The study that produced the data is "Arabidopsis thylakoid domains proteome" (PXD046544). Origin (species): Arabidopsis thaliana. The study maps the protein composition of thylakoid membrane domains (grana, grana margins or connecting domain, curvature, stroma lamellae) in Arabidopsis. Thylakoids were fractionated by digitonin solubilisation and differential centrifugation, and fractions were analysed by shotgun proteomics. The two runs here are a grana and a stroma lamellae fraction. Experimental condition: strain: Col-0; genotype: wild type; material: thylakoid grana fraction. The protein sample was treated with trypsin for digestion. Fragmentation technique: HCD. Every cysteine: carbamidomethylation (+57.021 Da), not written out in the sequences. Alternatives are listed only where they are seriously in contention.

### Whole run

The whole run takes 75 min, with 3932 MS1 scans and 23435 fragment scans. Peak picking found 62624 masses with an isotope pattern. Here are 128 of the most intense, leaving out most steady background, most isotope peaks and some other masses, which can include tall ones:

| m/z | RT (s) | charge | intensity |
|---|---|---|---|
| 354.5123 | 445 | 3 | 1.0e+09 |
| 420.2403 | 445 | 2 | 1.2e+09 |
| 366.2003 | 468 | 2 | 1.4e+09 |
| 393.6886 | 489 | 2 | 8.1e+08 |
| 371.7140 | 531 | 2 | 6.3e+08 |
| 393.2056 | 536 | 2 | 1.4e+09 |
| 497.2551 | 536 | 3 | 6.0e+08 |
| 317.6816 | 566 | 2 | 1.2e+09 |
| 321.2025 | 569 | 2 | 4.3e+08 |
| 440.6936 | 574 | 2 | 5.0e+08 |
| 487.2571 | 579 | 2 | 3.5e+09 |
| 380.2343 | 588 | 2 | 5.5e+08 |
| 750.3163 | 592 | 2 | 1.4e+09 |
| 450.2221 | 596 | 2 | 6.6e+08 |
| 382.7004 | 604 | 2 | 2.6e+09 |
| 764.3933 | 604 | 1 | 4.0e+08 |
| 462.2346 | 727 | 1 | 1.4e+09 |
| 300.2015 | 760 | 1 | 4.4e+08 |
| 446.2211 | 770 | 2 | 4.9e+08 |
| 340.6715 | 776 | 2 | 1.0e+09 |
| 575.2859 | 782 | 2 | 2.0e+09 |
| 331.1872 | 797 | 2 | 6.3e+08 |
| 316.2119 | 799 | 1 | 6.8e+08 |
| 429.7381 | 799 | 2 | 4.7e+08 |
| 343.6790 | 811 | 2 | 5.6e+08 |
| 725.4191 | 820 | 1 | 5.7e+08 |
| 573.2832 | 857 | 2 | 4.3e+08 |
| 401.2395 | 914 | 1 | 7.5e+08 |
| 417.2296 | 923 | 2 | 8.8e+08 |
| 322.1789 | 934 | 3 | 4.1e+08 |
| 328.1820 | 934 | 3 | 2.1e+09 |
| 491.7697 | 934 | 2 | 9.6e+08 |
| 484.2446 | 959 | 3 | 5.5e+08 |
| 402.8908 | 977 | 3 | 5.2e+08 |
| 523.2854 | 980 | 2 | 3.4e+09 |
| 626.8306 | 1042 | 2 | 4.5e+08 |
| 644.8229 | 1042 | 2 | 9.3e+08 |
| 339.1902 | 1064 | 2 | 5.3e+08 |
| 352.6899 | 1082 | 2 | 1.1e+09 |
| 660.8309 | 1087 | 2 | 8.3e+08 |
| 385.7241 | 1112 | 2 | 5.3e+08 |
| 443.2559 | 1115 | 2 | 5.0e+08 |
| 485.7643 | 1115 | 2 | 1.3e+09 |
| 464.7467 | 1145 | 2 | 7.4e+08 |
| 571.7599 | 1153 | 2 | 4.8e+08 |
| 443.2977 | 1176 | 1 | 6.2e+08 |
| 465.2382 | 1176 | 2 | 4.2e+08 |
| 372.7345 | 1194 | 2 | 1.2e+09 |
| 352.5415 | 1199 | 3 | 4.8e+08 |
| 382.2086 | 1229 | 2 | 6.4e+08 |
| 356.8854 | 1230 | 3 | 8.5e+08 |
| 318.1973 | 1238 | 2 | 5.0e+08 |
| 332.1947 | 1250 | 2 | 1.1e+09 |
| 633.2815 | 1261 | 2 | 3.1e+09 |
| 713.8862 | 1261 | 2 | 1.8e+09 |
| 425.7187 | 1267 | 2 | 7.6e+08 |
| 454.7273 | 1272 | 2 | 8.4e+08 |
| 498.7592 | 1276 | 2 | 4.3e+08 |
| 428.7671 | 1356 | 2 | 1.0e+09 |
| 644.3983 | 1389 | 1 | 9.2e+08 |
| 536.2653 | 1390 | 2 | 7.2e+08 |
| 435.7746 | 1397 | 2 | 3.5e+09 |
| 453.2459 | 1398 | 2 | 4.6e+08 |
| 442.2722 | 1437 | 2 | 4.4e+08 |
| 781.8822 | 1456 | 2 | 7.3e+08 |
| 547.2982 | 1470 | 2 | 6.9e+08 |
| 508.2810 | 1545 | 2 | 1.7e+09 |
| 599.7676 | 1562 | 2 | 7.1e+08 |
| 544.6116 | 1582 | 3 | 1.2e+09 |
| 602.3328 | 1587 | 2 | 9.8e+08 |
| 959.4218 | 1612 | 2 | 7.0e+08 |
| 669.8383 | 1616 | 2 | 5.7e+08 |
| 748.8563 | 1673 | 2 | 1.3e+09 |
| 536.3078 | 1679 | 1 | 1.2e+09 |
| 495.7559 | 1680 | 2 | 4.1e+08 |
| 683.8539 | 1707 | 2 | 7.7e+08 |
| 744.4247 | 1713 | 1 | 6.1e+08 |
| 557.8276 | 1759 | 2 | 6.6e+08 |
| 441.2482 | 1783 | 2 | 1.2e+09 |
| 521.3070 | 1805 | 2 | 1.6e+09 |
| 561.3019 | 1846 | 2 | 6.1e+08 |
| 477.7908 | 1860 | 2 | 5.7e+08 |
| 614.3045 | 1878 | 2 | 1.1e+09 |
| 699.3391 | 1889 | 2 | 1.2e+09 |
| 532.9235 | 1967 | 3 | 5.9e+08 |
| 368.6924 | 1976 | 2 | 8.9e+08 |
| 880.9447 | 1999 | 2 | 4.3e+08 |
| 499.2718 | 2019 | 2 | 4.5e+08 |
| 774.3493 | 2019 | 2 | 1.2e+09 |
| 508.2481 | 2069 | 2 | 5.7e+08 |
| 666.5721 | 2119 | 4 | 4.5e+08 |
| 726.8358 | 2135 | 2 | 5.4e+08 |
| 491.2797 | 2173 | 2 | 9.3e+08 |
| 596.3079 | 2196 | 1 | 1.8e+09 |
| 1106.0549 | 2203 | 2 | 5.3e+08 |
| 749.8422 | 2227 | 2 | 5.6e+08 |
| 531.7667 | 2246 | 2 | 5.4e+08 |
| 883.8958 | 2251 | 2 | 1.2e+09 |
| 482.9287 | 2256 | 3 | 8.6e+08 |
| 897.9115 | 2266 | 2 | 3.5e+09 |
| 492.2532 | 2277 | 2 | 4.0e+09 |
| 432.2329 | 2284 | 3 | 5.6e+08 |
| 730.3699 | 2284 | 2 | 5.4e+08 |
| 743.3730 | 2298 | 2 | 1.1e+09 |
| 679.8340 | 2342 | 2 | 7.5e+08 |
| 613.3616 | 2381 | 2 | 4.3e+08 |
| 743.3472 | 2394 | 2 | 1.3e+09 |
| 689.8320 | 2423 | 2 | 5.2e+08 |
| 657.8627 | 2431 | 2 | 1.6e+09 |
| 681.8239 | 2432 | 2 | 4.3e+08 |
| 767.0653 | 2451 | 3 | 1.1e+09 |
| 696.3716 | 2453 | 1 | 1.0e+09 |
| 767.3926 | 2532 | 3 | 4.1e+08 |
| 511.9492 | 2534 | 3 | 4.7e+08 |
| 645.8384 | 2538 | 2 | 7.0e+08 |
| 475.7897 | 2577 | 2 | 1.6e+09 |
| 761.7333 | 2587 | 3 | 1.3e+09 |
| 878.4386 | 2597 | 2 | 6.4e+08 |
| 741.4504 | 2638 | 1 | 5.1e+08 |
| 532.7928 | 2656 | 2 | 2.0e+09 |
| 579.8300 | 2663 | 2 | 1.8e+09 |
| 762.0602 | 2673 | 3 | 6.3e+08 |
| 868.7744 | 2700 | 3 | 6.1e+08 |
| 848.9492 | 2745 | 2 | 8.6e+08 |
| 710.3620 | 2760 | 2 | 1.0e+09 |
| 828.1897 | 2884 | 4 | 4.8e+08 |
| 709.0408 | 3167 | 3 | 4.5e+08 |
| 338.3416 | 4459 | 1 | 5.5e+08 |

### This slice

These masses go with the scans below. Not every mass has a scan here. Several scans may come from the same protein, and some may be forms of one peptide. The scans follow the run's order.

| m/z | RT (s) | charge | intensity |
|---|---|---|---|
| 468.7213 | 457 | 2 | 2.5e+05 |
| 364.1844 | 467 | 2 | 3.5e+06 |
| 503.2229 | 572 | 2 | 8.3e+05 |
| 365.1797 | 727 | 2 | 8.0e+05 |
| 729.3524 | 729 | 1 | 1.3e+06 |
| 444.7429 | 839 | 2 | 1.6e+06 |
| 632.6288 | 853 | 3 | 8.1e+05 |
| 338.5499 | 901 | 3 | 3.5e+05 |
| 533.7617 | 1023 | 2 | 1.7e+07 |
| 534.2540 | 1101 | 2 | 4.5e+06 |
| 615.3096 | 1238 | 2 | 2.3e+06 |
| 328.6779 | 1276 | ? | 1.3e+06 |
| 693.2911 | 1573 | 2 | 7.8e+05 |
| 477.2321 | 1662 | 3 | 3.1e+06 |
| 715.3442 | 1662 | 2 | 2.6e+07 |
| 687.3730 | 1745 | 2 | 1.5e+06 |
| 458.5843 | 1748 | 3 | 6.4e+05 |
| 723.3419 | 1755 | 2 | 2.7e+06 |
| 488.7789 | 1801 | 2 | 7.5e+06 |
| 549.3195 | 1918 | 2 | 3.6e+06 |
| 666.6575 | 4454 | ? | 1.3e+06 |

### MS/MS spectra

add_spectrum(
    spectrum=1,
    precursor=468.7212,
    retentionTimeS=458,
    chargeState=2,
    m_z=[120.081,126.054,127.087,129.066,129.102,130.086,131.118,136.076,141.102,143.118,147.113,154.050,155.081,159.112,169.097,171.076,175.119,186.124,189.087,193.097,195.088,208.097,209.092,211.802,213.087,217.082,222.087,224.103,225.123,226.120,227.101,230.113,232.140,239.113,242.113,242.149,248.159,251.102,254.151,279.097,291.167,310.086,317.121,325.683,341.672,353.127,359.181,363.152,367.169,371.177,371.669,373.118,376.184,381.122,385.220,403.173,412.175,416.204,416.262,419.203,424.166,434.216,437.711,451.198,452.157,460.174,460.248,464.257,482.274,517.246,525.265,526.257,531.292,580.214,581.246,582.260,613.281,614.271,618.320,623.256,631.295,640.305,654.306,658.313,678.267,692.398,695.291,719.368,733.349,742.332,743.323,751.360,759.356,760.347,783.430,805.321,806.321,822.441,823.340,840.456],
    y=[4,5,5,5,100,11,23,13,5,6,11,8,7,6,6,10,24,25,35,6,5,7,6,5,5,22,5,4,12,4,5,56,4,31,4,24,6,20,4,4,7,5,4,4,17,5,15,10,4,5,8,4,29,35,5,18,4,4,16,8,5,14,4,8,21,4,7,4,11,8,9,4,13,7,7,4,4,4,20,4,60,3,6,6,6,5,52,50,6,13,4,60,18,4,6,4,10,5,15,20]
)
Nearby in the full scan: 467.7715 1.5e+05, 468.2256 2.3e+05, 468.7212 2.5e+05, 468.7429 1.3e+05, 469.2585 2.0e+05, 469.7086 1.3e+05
Peak labels: 175.12 = y1+, 434.22 = y3+, 581.25 = y4+, 695.29 = y5+, 823.34 = y6+, 412.18 = y6++, 242.15 = b2+, 359.18 = y2-H2O+, 416.20 = y3-H2O+, 631.30 = y5-CH4SO+, 678.27 = y5-NH3+, 759.36 = y6-CH4SO+, 806.32 = y6-NH3+, 225.12 = b2-NH3+
Peptide call: IQNM[+15.9949]GW[+15.9949]R - 0.40 or none of these - 0.60
From: Photosystem II stability/assembly factor HCF136, chloroplastic (HCF136, O82660), if the peptide is right

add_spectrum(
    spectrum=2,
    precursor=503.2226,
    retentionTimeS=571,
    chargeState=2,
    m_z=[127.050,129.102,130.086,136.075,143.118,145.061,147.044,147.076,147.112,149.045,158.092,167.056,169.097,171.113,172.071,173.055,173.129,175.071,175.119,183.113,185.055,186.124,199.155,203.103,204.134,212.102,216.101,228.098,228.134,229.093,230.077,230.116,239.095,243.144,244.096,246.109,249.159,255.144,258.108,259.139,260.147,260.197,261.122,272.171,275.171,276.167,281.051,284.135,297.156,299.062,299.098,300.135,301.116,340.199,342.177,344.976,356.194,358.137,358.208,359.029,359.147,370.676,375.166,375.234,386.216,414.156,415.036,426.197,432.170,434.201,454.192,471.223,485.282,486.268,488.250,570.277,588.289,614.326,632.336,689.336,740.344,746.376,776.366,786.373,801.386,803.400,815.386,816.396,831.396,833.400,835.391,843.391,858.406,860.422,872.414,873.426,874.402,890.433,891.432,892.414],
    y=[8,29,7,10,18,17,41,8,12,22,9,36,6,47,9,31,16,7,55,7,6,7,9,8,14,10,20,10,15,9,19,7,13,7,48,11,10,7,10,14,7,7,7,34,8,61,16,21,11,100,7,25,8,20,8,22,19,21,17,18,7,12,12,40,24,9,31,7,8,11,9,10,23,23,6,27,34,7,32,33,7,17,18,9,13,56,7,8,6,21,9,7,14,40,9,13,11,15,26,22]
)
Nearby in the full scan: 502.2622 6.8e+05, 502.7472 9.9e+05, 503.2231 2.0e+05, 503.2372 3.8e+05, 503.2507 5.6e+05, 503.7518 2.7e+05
Peak labels: 175.12 = y1+, 272.17 = y2+, 386.22 = y3+, 588.29 = y4+, 689.34 = y5+, 776.37 = y6+, 173.06 = b2+, 230.08 = b3+, 158.09 = y1-NH3+, 255.14 = y2-NH3+, 570.28 = y4-H2O+, 815.39 = y7-H2O+, 299.10 = b4-H2O+, 145.06 = a2+
Peptide call: DGGSTW[+15.9949]NPR - 0.90
From: Photosystem II stability/assembly factor HCF136, chloroplastic (HCF136, O82660)

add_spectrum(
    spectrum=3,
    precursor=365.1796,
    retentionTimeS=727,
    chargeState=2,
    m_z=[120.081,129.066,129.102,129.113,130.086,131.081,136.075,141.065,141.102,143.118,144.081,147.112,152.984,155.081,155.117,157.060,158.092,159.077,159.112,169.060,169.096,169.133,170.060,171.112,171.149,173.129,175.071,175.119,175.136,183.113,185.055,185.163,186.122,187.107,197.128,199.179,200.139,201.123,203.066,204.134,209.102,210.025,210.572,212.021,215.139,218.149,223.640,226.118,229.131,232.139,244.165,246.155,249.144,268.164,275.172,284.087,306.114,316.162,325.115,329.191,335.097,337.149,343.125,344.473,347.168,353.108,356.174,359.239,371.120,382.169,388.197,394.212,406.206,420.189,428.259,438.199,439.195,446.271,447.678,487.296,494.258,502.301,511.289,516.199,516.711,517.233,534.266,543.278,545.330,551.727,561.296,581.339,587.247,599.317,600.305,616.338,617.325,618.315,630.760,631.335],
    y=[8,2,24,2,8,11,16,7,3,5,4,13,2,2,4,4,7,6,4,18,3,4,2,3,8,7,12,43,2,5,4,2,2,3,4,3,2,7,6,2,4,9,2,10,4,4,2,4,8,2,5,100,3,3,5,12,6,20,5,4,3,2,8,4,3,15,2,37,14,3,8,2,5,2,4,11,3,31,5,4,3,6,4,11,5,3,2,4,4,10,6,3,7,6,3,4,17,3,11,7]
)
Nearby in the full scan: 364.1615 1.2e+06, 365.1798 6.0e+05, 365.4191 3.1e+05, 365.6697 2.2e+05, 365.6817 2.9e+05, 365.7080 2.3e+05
Peak labels: 175.12 = y1+, 246.16 = y2+, 359.24 = y3+, 446.27 = y4+, 223.64 = y4++, 561.30 = y5+, 618.32 = y6+, 169.06 = b2+, 284.09 = b3+, 371.12 = b4+, 158.09 = y1-NH3+, 229.13 = y2-NH3+, 428.26 = y4-H2O+, 600.31 = y6-H2O+, 353.11 = b4-H2O+, 141.07 = a2+, 343.13 = a4+, 356.17 = precursor-H2O++, 173.13 = int SL-CO, 175.07 = int DS-CO, 183.11 = int SL-H2O, 185.06 = int DS-H2O, 201.12 = int SL, 203.07 = int DS, 129.11 = imm(R)
Peptide call: [-17.0265]-QGDSLAR - 0.99
From: NAD(P)H-quinone oxidoreductase subunit H, chloroplastic (ndhH, P56753)

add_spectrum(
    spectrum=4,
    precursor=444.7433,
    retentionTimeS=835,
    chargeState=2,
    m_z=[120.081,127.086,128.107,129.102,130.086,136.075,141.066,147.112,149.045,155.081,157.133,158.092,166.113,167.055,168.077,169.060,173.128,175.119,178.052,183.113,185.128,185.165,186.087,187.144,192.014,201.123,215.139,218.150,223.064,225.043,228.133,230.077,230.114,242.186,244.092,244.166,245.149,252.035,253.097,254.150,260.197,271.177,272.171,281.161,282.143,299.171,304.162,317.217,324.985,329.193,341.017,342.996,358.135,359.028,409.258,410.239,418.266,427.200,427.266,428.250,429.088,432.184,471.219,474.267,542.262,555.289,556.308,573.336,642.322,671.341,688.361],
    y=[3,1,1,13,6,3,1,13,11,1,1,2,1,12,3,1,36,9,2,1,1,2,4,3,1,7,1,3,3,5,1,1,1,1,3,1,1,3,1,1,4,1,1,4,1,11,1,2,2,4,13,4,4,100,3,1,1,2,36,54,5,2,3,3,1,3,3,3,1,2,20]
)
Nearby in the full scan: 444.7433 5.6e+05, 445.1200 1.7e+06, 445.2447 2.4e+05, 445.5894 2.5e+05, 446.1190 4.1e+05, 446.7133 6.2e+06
Peak labels: 175.12 = y1+, 304.16 = y2+, 474.27 = y4+, 573.34 = y5+, 688.36 = y6+, 201.12 = b2+, 158.09 = y1-NH3+, 556.31 = y5-NH3+, 671.34 = y6-NH3+, 183.11 = b2-H2O+, 173.13 = a2+
Peptide call: SLDVVAER - 0.75 or LSDLVGER - 0.10 or none of these - 0.15
From: Uncharacterized protein (AN1_LOCUS5616, A0A654EMV5), if the peptide is right

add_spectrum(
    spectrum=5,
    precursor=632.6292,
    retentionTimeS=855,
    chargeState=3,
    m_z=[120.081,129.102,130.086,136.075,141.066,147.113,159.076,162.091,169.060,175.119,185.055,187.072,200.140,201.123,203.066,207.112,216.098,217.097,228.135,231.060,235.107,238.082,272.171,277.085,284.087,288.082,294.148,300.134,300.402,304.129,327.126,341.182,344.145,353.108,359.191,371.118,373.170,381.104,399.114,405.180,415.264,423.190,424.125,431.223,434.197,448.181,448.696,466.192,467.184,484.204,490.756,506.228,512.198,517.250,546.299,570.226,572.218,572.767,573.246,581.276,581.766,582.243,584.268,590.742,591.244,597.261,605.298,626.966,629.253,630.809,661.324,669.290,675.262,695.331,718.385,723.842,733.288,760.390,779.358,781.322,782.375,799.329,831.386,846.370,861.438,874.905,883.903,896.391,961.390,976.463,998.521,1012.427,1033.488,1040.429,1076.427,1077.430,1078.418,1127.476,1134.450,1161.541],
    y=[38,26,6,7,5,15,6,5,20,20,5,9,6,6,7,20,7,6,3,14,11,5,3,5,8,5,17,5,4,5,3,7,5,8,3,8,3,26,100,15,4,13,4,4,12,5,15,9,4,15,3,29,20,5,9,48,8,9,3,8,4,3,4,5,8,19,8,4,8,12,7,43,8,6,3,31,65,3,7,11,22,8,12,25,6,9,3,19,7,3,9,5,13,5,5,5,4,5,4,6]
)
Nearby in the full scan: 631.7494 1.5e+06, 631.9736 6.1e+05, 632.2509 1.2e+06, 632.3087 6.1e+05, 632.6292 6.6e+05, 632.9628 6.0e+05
Peak labels: 175.12 = y1+, 546.30 = y4+, 661.32 = y5+, 760.39 = y6+, 861.44 = y7+, 431.22 = y7++, 976.46 = y8+, 1033.49 = y9+, 517.25 = y9++, 1161.54 = y10+, 581.28 = y10++, 630.81 = y11++, 695.33 = y12++, 723.84 = y13++, 831.39 = y15++, 874.91 = y16++, 235.11 = b2+, 572.77 = y10-NH3++, 779.36 = y14-NH3++, 217.10 = b2-H2O+, 304.13 = b3-H2O+, 207.11 = a2+, 373.17 = int GDTV, 120.08 = imm(F)
Peptide call: FSSQGEVQGDTVDKQDR - 0.99
From: Rho-N domain-containing protein 1, chloroplastic (RHON1, Q94K75)

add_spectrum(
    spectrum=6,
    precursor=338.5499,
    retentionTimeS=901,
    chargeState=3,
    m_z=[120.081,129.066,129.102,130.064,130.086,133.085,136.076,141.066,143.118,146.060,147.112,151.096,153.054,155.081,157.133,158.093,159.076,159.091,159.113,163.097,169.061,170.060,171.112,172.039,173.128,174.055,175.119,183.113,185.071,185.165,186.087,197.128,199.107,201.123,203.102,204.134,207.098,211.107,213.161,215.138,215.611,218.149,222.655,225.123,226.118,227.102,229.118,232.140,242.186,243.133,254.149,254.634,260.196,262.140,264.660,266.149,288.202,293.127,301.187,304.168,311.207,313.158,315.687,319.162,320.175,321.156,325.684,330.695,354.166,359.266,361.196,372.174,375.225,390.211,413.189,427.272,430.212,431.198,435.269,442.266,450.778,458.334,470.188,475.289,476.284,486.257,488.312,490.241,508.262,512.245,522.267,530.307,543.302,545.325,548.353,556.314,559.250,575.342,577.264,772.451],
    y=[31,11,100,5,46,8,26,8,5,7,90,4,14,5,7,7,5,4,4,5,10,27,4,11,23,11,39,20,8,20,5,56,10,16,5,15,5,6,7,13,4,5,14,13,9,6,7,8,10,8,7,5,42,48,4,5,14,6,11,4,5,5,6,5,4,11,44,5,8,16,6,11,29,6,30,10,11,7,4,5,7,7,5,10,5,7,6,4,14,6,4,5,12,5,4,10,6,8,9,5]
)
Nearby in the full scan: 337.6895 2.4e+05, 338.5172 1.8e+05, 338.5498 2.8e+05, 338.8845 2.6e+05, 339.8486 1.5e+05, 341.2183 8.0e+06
Peak labels: 147.11 = y1+, 260.20 = y2+, 359.27 = y3+, 458.33 = y4+, 772.45 = y7+, 450.78 = y8++, 242.19 = b2+, 427.27 = b4+, 556.31 = b5+, 129.10 = y1-H2O+, 130.09 = y1-NH3+, 442.27 = y8-NH3++
Peptide call: LKGQEVVLK - 0.99
From: Protein ACTIVITY OF BC1 COMPLEX KINASE 8, chloroplastic (ABC1K8, Q93Y08)

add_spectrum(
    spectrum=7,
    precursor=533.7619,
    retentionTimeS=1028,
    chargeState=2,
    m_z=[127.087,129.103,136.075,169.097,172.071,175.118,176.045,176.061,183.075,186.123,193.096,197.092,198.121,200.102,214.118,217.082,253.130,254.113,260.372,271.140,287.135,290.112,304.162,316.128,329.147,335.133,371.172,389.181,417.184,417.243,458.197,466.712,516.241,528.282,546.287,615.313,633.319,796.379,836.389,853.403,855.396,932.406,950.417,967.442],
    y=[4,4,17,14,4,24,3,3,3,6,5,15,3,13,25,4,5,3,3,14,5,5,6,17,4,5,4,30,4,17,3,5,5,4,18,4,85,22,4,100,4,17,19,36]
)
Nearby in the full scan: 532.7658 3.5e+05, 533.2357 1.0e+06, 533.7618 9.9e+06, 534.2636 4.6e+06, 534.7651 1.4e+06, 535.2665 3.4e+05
Peak labels: 175.12 = y1+, 304.16 = y2+, 417.24 = y3+, 546.29 = y4+, 633.32 = y5+, 796.38 = y6+, 853.40 = y7+, 967.44 = y8+, 214.12 = b2+, 271.14 = b3+, 287.14 = y2-NH3+, 528.28 = y4-H2O+, 615.31 = y5-H2O+, 950.42 = y8-NH3+, 197.09 = b2-NH3+, 253.13 = b3-H2O+, 254.11 = b3-NH3+, 186.12 = a2+, 172.07 = int NG, 217.08 = int SE, 335.13 = int NGY, 136.08 = imm(Y)
Peptide call: VNGYSEIER - 0.99
From: ATP synthase subunit b, chloroplastic (atpF, P56759)

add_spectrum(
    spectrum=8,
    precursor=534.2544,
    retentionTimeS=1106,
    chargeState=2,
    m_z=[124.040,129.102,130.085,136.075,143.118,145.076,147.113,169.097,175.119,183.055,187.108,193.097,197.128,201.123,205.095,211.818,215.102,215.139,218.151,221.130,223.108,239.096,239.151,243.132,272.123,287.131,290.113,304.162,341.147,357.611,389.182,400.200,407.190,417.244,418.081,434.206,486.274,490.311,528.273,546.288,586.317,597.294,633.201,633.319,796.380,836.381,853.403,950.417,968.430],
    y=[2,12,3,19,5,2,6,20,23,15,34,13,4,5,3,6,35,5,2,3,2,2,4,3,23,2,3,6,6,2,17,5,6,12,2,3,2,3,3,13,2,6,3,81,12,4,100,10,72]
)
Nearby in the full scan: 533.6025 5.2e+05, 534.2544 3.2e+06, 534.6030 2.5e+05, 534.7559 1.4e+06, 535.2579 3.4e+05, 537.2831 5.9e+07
Against scan 7, the neutral mass is about 0.99 Da heavier. Recurring here: that scan's y1+, y2+, y3+, y4+, y5+, y6+ and y7+. Shifted by that mass: that scan's b2+ to 215.10, b3+ to 272.12, y8+ to 968.43.
Peak labels: 175.12 = y1+, 304.16 = y2+, 417.24 = y3+, 546.29 = y4+, 633.32 = y5+, 796.38 = y6+, 853.40 = y7+, 968.43 = y8+, 215.10 = b2+, 272.12 = b3+, 287.13 = y2-NH3+, 528.27 = y4-H2O+, 836.38 = y7-NH3+, 950.42 = y8-H2O+, 187.11 = a2+, 215.14 = int EI-CO, 243.13 = int EI, 136.08 = imm(Y)
Peptide call: VN[+0.9840]GYSEIER - 0.99
From: ATP synthase subunit b, chloroplastic (atpF, P56759)

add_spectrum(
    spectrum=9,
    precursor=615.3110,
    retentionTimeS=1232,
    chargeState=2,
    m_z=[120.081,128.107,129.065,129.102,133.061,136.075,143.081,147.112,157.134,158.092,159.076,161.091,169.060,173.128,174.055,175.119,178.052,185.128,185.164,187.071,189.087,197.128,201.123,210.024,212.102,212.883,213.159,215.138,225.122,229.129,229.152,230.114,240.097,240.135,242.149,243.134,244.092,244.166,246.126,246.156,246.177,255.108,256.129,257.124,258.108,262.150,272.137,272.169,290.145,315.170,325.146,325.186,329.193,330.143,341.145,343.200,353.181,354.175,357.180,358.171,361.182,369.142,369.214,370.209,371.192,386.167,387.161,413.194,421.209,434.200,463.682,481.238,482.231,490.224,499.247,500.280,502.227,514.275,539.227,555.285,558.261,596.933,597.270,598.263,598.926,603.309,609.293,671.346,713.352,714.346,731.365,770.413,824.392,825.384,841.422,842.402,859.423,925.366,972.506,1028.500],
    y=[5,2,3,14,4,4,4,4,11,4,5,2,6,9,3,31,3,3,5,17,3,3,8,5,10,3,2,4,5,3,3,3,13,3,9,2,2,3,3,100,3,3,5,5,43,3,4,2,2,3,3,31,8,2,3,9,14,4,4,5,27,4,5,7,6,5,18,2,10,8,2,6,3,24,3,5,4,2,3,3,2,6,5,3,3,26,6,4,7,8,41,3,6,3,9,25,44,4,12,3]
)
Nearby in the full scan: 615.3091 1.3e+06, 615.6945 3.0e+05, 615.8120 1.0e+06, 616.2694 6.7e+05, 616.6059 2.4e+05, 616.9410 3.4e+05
Peak labels: 175.12 = y1+, 246.16 = y2+, 361.18 = y3+, 490.22 = y4+, 603.31 = y5+, 731.37 = y6+, 859.42 = y7+, 972.51 = y8+, 187.07 = b2+, 258.11 = b3+, 371.19 = b4+, 499.25 = b5+, 158.09 = y1-NH3+, 229.13 = y2-NH3+, 713.35 = y6-H2O+, 714.35 = y6-NH3+, 357.18 = y6-H2O++, 841.42 = y7-H2O+, 842.40 = y7-NH3+, 421.21 = y7-H2O++, 169.06 = b2-H2O+, 240.10 = b3-H2O+, 353.18 = b4-H2O+, 481.24 = b5-H2O+, 609.29 = b6-H2O+, 159.08 = a2+, 230.11 = a3+, 129.07 = int GA, 157.13 = int AI-CO, 185.13 = int AI, 215.14 = int LE-CO, 225.12 = int LE-H2O, 242.15 = int IQ, 243.13 = int LE, 257.12 = int QQ, 370.21 = int IQQ
Peptide call: EGAIQQLEN[+0.9840]AR - 0.99
From: ATP synthase subunit b, chloroplastic (atpF, P56759)

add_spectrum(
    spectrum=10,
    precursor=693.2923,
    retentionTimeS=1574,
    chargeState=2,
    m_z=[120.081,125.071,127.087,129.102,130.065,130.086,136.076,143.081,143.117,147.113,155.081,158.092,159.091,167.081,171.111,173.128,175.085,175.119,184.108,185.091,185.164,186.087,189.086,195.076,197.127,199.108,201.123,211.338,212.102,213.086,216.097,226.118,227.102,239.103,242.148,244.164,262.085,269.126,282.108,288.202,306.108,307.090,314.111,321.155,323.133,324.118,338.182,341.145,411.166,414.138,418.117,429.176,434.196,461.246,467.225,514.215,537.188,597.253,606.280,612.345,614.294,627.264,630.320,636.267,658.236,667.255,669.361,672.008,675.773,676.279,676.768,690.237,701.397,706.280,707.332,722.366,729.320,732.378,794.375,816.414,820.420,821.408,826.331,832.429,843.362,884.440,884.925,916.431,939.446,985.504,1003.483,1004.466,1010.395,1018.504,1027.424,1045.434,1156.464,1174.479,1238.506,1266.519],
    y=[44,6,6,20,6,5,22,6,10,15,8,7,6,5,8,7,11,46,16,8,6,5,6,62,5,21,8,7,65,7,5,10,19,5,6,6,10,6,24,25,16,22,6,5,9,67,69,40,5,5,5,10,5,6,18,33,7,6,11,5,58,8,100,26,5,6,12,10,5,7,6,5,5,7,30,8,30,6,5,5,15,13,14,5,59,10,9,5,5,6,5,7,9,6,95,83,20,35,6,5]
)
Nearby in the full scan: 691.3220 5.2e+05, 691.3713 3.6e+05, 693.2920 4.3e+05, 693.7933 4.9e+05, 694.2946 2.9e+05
Peak labels: 175.12 = y1+, 338.18 = y2+, 467.23 = y3+, 614.29 = y4+, 729.32 = y5+, 843.36 = y6+, 1045.43 = y7+, 1174.48 = y8+, 636.27 = y9++, 212.10 = b2+, 341.15 = b3+, 158.09 = y1-NH3+, 321.16 = y2-NH3+, 826.33 = y6-NH3+, 1027.42 = y7-H2O+, 514.22 = y7-H2O++, 1156.46 = y8-H2O+, 627.26 = y9-H2O++, 195.08 = b2-NH3+, 323.13 = b3-H2O+, 324.12 = b3-NH3+, 184.11 = a2+, 199.11 = int PE-CO, 227.10 = int PE, 411.17 = int PEW[+15.9949]-H2O, 429.18 = int PEW[+15.9949], 120.08 = imm(F), 136.08 = imm(Y), 159.09 = imm(W)
Peptide call: NPEW[+15.9949]NDFEYR - 0.90
From: NAD(P)H-quinone oxidoreductase subunit H, chloroplastic (ndhH, P56753)

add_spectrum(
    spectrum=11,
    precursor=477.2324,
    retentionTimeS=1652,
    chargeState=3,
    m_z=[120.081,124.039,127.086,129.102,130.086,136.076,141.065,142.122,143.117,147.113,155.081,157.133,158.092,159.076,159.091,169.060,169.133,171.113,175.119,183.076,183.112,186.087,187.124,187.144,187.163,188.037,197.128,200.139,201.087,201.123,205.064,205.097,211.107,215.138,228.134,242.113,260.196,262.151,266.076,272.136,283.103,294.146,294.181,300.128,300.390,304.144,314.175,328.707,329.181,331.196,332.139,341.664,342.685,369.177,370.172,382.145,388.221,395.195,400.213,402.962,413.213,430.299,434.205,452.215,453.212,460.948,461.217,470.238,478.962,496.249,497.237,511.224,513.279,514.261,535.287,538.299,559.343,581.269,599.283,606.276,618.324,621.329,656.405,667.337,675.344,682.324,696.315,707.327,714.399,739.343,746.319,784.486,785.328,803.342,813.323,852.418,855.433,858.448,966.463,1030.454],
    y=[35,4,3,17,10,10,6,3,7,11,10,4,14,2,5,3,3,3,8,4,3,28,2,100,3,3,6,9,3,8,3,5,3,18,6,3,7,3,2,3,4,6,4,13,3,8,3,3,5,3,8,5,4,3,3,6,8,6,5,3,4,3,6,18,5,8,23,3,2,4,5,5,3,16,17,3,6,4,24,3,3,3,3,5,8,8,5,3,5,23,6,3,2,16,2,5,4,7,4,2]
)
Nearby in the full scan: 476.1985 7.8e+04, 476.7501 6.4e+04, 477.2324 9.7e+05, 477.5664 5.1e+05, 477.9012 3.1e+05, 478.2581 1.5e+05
Peak labels: 147.11 = y1+, 294.15 = y2+, 395.20 = y3+, 452.22 = y4+, 599.28 = y5+, 746.32 = y6+, 803.34 = y7+, 1030.45 = y9+, 215.14 = b2+, 329.18 = b3+, 400.21 = b4+, 514.26 = b5+, 129.10 = y1-H2O+, 130.09 = y1-NH3+, 331.20 = y3-CH4SO+, 434.21 = y4-H2O+, 535.29 = y5-CH4SO+, 581.27 = y5-H2O+, 682.32 = y6-CH4SO+, 739.34 = y7-CH4SO+, 785.33 = y7-H2O+, 966.46 = y9-CH4SO+, 197.13 = b2-H2O+, 496.25 = b5-H2O+, 497.24 = b5-NH3+, 667.34 = b7-NH3+, 187.14 = a2+, 141.07 = int GT-H2O, 143.12 = int IG-CO, 158.09 = int NA-CO, 159.08 = int GT, 171.11 = int IG, 186.09 = int NA, 200.14 = int IN-CO, 205.06 = int GM[+15.9949], 205.10 = int FG, 228.13 = int IN, 300.13 = int NAN, 413.21 = int INAN, 120.08 = imm(F)
Peptide call: TINANIGM[+15.9949]FGTM[+15.9949]K - 0.99
From: ATP synthase subunit b, chloroplastic (atpF, P56759)

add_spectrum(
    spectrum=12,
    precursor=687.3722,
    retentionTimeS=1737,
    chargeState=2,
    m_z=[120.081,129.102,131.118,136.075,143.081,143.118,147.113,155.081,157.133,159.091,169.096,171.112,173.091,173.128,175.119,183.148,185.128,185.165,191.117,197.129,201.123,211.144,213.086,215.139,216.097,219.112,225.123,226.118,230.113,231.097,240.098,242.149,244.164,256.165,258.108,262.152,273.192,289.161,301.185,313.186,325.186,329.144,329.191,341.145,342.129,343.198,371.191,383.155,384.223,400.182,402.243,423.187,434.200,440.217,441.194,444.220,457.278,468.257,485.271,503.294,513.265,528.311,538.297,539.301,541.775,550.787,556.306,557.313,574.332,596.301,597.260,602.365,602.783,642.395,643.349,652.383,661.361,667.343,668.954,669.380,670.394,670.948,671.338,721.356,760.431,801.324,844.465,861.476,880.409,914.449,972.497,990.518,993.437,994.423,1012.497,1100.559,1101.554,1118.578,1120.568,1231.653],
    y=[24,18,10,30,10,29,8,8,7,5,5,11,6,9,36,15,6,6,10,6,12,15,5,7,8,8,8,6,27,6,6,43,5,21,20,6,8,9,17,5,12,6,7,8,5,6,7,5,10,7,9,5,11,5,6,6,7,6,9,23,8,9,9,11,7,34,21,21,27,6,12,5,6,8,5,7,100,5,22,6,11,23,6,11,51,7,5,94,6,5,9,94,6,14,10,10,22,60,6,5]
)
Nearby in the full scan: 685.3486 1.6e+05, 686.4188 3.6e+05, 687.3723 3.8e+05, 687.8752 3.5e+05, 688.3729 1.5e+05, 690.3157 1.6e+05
Peak labels: 175.12 = y1+, 289.16 = y2+, 402.24 = y3+, 503.29 = y4+, 574.33 = y5+, 661.36 = y6+, 760.43 = y7+, 861.48 = y8+, 990.52 = y9+, 1118.58 = y10+, 1231.65 = y11+, 143.08 = b2+, 256.17 = b3+, 384.22 = b4+, 513.27 = b5+, 972.50 = b10+, 643.35 = y6-H2O+, 1100.56 = y10-H2O+, 1101.55 = y10-NH3+, 550.79 = y10-H2O++, 596.30 = b6-H2O+, 485.27 = a5+, 155.08 = int AT-H2O, 157.13 = int AI-CO, 173.09 = int AT, 173.13 = int TV-CO, 185.13 = int AI, 197.13 = int TL-H2O, 201.12 = int TV, 213.09 = int ET-H2O, 215.14 = int TL, 230.11 = int QE-CO, 231.10 = int ET, 240.10 = int QE-H2O, 242.15 = int IQ, 258.11 = int QE, 313.19 = int AIQ, 371.19 = int IQE
Peptide call: AAIQETVSATLNR - 0.99
From: Photosystem II stability/assembly factor HCF136, chloroplastic (HCF136, O82660)

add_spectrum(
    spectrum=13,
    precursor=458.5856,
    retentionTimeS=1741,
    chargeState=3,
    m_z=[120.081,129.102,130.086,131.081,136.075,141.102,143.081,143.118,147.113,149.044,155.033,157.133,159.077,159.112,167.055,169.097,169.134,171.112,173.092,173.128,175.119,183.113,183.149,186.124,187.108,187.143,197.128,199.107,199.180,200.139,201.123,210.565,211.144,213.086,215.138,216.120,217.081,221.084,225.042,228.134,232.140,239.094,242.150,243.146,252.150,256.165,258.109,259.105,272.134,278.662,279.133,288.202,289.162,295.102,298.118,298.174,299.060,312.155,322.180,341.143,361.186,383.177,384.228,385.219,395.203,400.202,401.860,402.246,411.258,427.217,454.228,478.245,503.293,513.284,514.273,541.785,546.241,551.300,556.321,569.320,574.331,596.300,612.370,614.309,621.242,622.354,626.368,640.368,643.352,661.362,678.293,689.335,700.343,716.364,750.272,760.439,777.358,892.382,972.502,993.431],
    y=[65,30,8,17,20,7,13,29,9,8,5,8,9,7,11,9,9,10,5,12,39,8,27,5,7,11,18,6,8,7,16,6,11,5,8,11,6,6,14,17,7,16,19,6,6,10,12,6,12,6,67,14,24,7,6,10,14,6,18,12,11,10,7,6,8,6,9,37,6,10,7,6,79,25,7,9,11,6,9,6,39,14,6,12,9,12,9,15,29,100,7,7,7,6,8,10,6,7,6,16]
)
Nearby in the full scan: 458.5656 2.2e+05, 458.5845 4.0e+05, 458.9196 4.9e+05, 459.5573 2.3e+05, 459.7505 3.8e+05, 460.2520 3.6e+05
Same neutral mass as scan 12, at another charge and at about the same time. Recurring here: scan 12's b3+, b10+, y1+, y2+, y3+, y4+, y5+ and y6+.
Peak labels: 175.12 = y1+, 289.16 = y2+, 402.25 = y3+, 503.29 = y4+, 252.15 = y4++, 574.33 = y5+, 661.36 = y6+, 143.08 = b2+, 256.17 = b3+, 614.31 = b6+, 972.50 = b10+, 272.13 = y2-NH3+, 385.22 = y3-NH3+, 243.15 = y4-H2O++, 556.32 = y5-H2O+, 278.66 = y5-H2O++, 643.35 = y6-H2O+, 322.18 = y6-H2O++, 596.30 = b6-H2O+
Peptide call: AAIQETVSATLNR - 0.99
From: Photosystem II stability/assembly factor HCF136, chloroplastic (HCF136, O82660)

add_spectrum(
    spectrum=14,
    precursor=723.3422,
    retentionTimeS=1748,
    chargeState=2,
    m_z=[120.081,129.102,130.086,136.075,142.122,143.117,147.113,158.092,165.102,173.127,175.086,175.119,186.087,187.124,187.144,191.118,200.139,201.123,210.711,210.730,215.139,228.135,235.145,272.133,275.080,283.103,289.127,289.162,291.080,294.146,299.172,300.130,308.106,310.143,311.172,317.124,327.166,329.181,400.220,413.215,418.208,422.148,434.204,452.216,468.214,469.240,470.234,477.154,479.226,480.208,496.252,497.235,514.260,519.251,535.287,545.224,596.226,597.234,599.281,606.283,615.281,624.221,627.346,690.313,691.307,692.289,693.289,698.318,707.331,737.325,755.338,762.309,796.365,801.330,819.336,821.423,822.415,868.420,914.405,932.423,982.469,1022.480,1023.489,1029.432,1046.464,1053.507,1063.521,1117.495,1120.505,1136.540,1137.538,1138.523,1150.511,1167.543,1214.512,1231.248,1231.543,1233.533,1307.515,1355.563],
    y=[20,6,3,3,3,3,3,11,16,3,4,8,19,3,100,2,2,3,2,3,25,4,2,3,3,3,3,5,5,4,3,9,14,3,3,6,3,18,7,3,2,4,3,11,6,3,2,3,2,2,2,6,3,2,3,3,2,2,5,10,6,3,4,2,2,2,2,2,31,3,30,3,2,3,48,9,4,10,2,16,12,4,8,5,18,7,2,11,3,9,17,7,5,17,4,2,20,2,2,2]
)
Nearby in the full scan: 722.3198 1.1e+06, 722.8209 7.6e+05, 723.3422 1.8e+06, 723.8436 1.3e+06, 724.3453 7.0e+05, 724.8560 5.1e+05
Compared with scan 11, this peptide measures about 15.99 Da heavier. Shared peaks include that scan's b2+, b3+, b4+, b5+ and y1+. Moved by the same mass: that scan's y2+ to 310.14, y4+ to 468.21, y5+ to 615.28, y6+ to 762.31, y7+ to 819.34.
Peak labels: 147.11 = y1+, 310.14 = y2+, 468.21 = y4+, 615.28 = y5+, 762.31 = y6+, 819.34 = y7+, 932.42 = y8+, 1046.46 = y9+, 1117.50 = y10+, 1231.54 = y11+, 215.14 = b2+, 329.18 = b3+, 400.22 = b4+, 514.26 = b5+, 627.35 = b6+, 1136.54 = b11+, 129.10 = y1-H2O+, 130.09 = y1-NH3+, 698.32 = y6-CH4SO+, 755.34 = y7-CH4SO+, 801.33 = y7-H2O+, 868.42 = y8-CH4SO+, 914.41 = y8-H2O+, 982.47 = y9-CH4SO+, 1029.43 = y9-NH3+, 1053.51 = y10-CH4SO+, 1167.54 = y11-CH4SO+, 1214.51 = y11-NH3+, 311.17 = b3-H2O+, 496.25 = b5-H2O+, 497.24 = b5-NH3+, 187.14 = a2+, 158.09 = int NA-CO, 186.09 = int NA, 200.14 = int IN-CO, 228.14 = int IN, 299.17 = int INA, 300.13 = int NAN, 413.22 = int INAN, 120.08 = imm(F)
Peptide call: TINANIGM[+15.9949]FGTM[+31.9898]K - 0.90
From: ATP synthase subunit b, chloroplastic (atpF, P56759)

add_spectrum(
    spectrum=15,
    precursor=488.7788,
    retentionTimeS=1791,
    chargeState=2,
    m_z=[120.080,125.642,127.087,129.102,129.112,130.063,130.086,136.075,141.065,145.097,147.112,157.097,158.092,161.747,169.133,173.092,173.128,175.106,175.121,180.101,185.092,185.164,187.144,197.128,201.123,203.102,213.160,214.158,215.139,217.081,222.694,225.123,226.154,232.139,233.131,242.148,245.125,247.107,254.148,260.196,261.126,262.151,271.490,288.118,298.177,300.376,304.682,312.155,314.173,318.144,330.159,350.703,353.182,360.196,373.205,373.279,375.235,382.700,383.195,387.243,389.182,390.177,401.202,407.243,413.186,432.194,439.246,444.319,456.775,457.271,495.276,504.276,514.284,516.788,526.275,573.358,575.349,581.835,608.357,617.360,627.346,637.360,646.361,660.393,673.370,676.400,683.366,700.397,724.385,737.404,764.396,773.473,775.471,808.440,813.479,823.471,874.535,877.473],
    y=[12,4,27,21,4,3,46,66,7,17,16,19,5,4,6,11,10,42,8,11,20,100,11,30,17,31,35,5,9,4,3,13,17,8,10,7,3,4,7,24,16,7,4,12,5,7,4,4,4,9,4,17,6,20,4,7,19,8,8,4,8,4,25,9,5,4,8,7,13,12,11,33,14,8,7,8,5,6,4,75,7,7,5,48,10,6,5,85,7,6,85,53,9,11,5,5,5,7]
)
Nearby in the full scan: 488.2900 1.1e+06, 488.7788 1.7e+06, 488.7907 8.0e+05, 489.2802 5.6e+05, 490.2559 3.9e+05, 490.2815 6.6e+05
Peak labels: 175.12 = y1+, 262.15 = y2+, 375.24 = y3+, 504.28 = y4+, 617.36 = y5+, 764.40 = y6+, 382.70 = y6++, 877.47 = y7+, 439.25 = y7++, 213.16 = b2+, 360.20 = b3+, 158.09 = y1-NH3+, 245.13 = y2-NH3+, 700.40 = y6-CH4SO+, 350.70 = y6-CH4SO++, 813.48 = y7-CH4SO+, 407.24 = y7-CH4SO++, 185.16 = a2+, 456.78 = precursor-CH4SO++, 129.11 = imm(R)
Peptide call: VIM[+15.9949]LELSR - 0.99
From: NAD(P)H-quinone oxidoreductase subunit H, chloroplastic (ndhH, P56753)

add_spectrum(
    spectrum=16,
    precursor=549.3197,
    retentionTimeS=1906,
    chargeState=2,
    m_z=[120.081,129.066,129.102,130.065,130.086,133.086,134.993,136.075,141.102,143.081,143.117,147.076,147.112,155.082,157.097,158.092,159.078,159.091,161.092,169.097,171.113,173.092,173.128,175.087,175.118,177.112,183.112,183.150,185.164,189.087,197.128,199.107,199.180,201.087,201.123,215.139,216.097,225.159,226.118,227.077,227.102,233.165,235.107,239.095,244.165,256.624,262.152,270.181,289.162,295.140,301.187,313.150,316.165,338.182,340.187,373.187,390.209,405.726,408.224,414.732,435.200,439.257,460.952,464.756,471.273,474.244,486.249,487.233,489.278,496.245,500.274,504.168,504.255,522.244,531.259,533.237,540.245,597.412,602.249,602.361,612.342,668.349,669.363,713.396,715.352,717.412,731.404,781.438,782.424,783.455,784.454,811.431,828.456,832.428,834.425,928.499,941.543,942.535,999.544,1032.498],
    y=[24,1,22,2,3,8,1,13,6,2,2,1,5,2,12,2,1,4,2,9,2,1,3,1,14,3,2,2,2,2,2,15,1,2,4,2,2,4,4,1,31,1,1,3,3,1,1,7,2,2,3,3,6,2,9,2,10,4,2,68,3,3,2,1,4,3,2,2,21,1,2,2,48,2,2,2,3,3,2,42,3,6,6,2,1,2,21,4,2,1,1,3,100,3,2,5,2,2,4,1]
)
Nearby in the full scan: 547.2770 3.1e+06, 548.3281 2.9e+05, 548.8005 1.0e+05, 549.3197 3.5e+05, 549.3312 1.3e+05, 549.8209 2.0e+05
Peak labels: 175.12 = y1+, 289.16 = y2+, 390.21 = y3+, 489.28 = y4+, 602.36 = y5+, 731.40 = y6+, 828.46 = y7+, 414.73 = y7++, 941.54 = y8+, 471.27 = y8++, 157.10 = b2+, 270.18 = b3+, 158.09 = y1-NH3+, 713.40 = y6-H2O+, 811.43 = y7-NH3+, 405.73 = y7-H2O++, 129.10 = a2+, 173.13 = int VT-CO, 183.11 = int VT-H2O, 199.11 = int PE-CO, 201.12 = int VT, 216.10 = int TN, 227.10 = int PE, 340.19 = int IPE, 439.26 = int VIPE
Peptide call: GVIPEIVTNR - 0.99
From: Protein PAM68, chloroplastic (PAM68, O49668)

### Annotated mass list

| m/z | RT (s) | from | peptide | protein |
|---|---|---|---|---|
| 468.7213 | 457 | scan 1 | IQNM[+15.9949]GW[+15.9949]R (only a guess) | HCF136, if the peptide is right |
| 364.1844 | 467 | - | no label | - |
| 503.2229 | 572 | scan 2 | DGGSTW[+15.9949]NPR | HCF136 |
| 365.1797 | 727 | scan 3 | [-17.0265]-QGDSLAR | ndhH |
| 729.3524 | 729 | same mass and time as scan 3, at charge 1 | [-17.0265]-QGDSLAR | ndhH |
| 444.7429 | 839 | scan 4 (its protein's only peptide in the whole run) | SLDVVAER (uncertain) | Uncharacterized protein (A0A654EMV5), if the peptide is right (rests on one peptide) |
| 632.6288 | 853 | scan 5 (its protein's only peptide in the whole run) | FSSQGEVQGDTVDKQDR | RHON1 (rests on one peptide) |
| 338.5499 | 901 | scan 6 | LKGQEVVLK | ABC1K8 |
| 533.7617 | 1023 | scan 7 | VNGYSEIER | atpF |
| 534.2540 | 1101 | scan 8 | VN[+0.9840]GYSEIER | atpF |
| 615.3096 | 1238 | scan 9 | EGAIQQLEN[+0.9840]AR | atpF |
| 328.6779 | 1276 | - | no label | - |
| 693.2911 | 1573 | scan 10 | NPEW[+15.9949]NDFEYR | ndhH |
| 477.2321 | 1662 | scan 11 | TINANIGM[+15.9949]FGTM[+15.9949]K | atpF |
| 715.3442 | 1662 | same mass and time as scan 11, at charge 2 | TINANIGM[+15.9949]FGTM[+15.9949]K | atpF |
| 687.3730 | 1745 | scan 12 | AAIQETVSATLNR | HCF136 |
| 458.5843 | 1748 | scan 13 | AAIQETVSATLNR | HCF136 |
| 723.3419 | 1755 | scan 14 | TINANIGM[+15.9949]FGTM[+31.9898]K | atpF |
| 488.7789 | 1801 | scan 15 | VIM[+15.9949]LELSR | ndhH |
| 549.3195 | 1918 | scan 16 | GVIPEIVTNR | PAM68 |
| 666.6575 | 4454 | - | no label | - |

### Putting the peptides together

- Scans 2, 12 and 13: 2 peptides of Photosystem II stability/assembly factor HCF136, chloroplastic (HCF136, O82660). These scans cover residues 125-133 and 221-233 of its 403 residues. Scan 1 may belong here too.
- Scans 3, 10 and 15: 3 peptides of NAD(P)H-quinone oxidoreductase subunit H, chloroplastic (ndhH, P56753). These scans cover residues 103-110, 254-260 and 300-309 of its 393 residues.
- Scans 7, 8, 9, 11 and 14: 3 peptides of ATP synthase subunit b, chloroplastic (atpF, P56759). These scans cover residues 72-82, 97-105 and 168-180 of its 184 residues.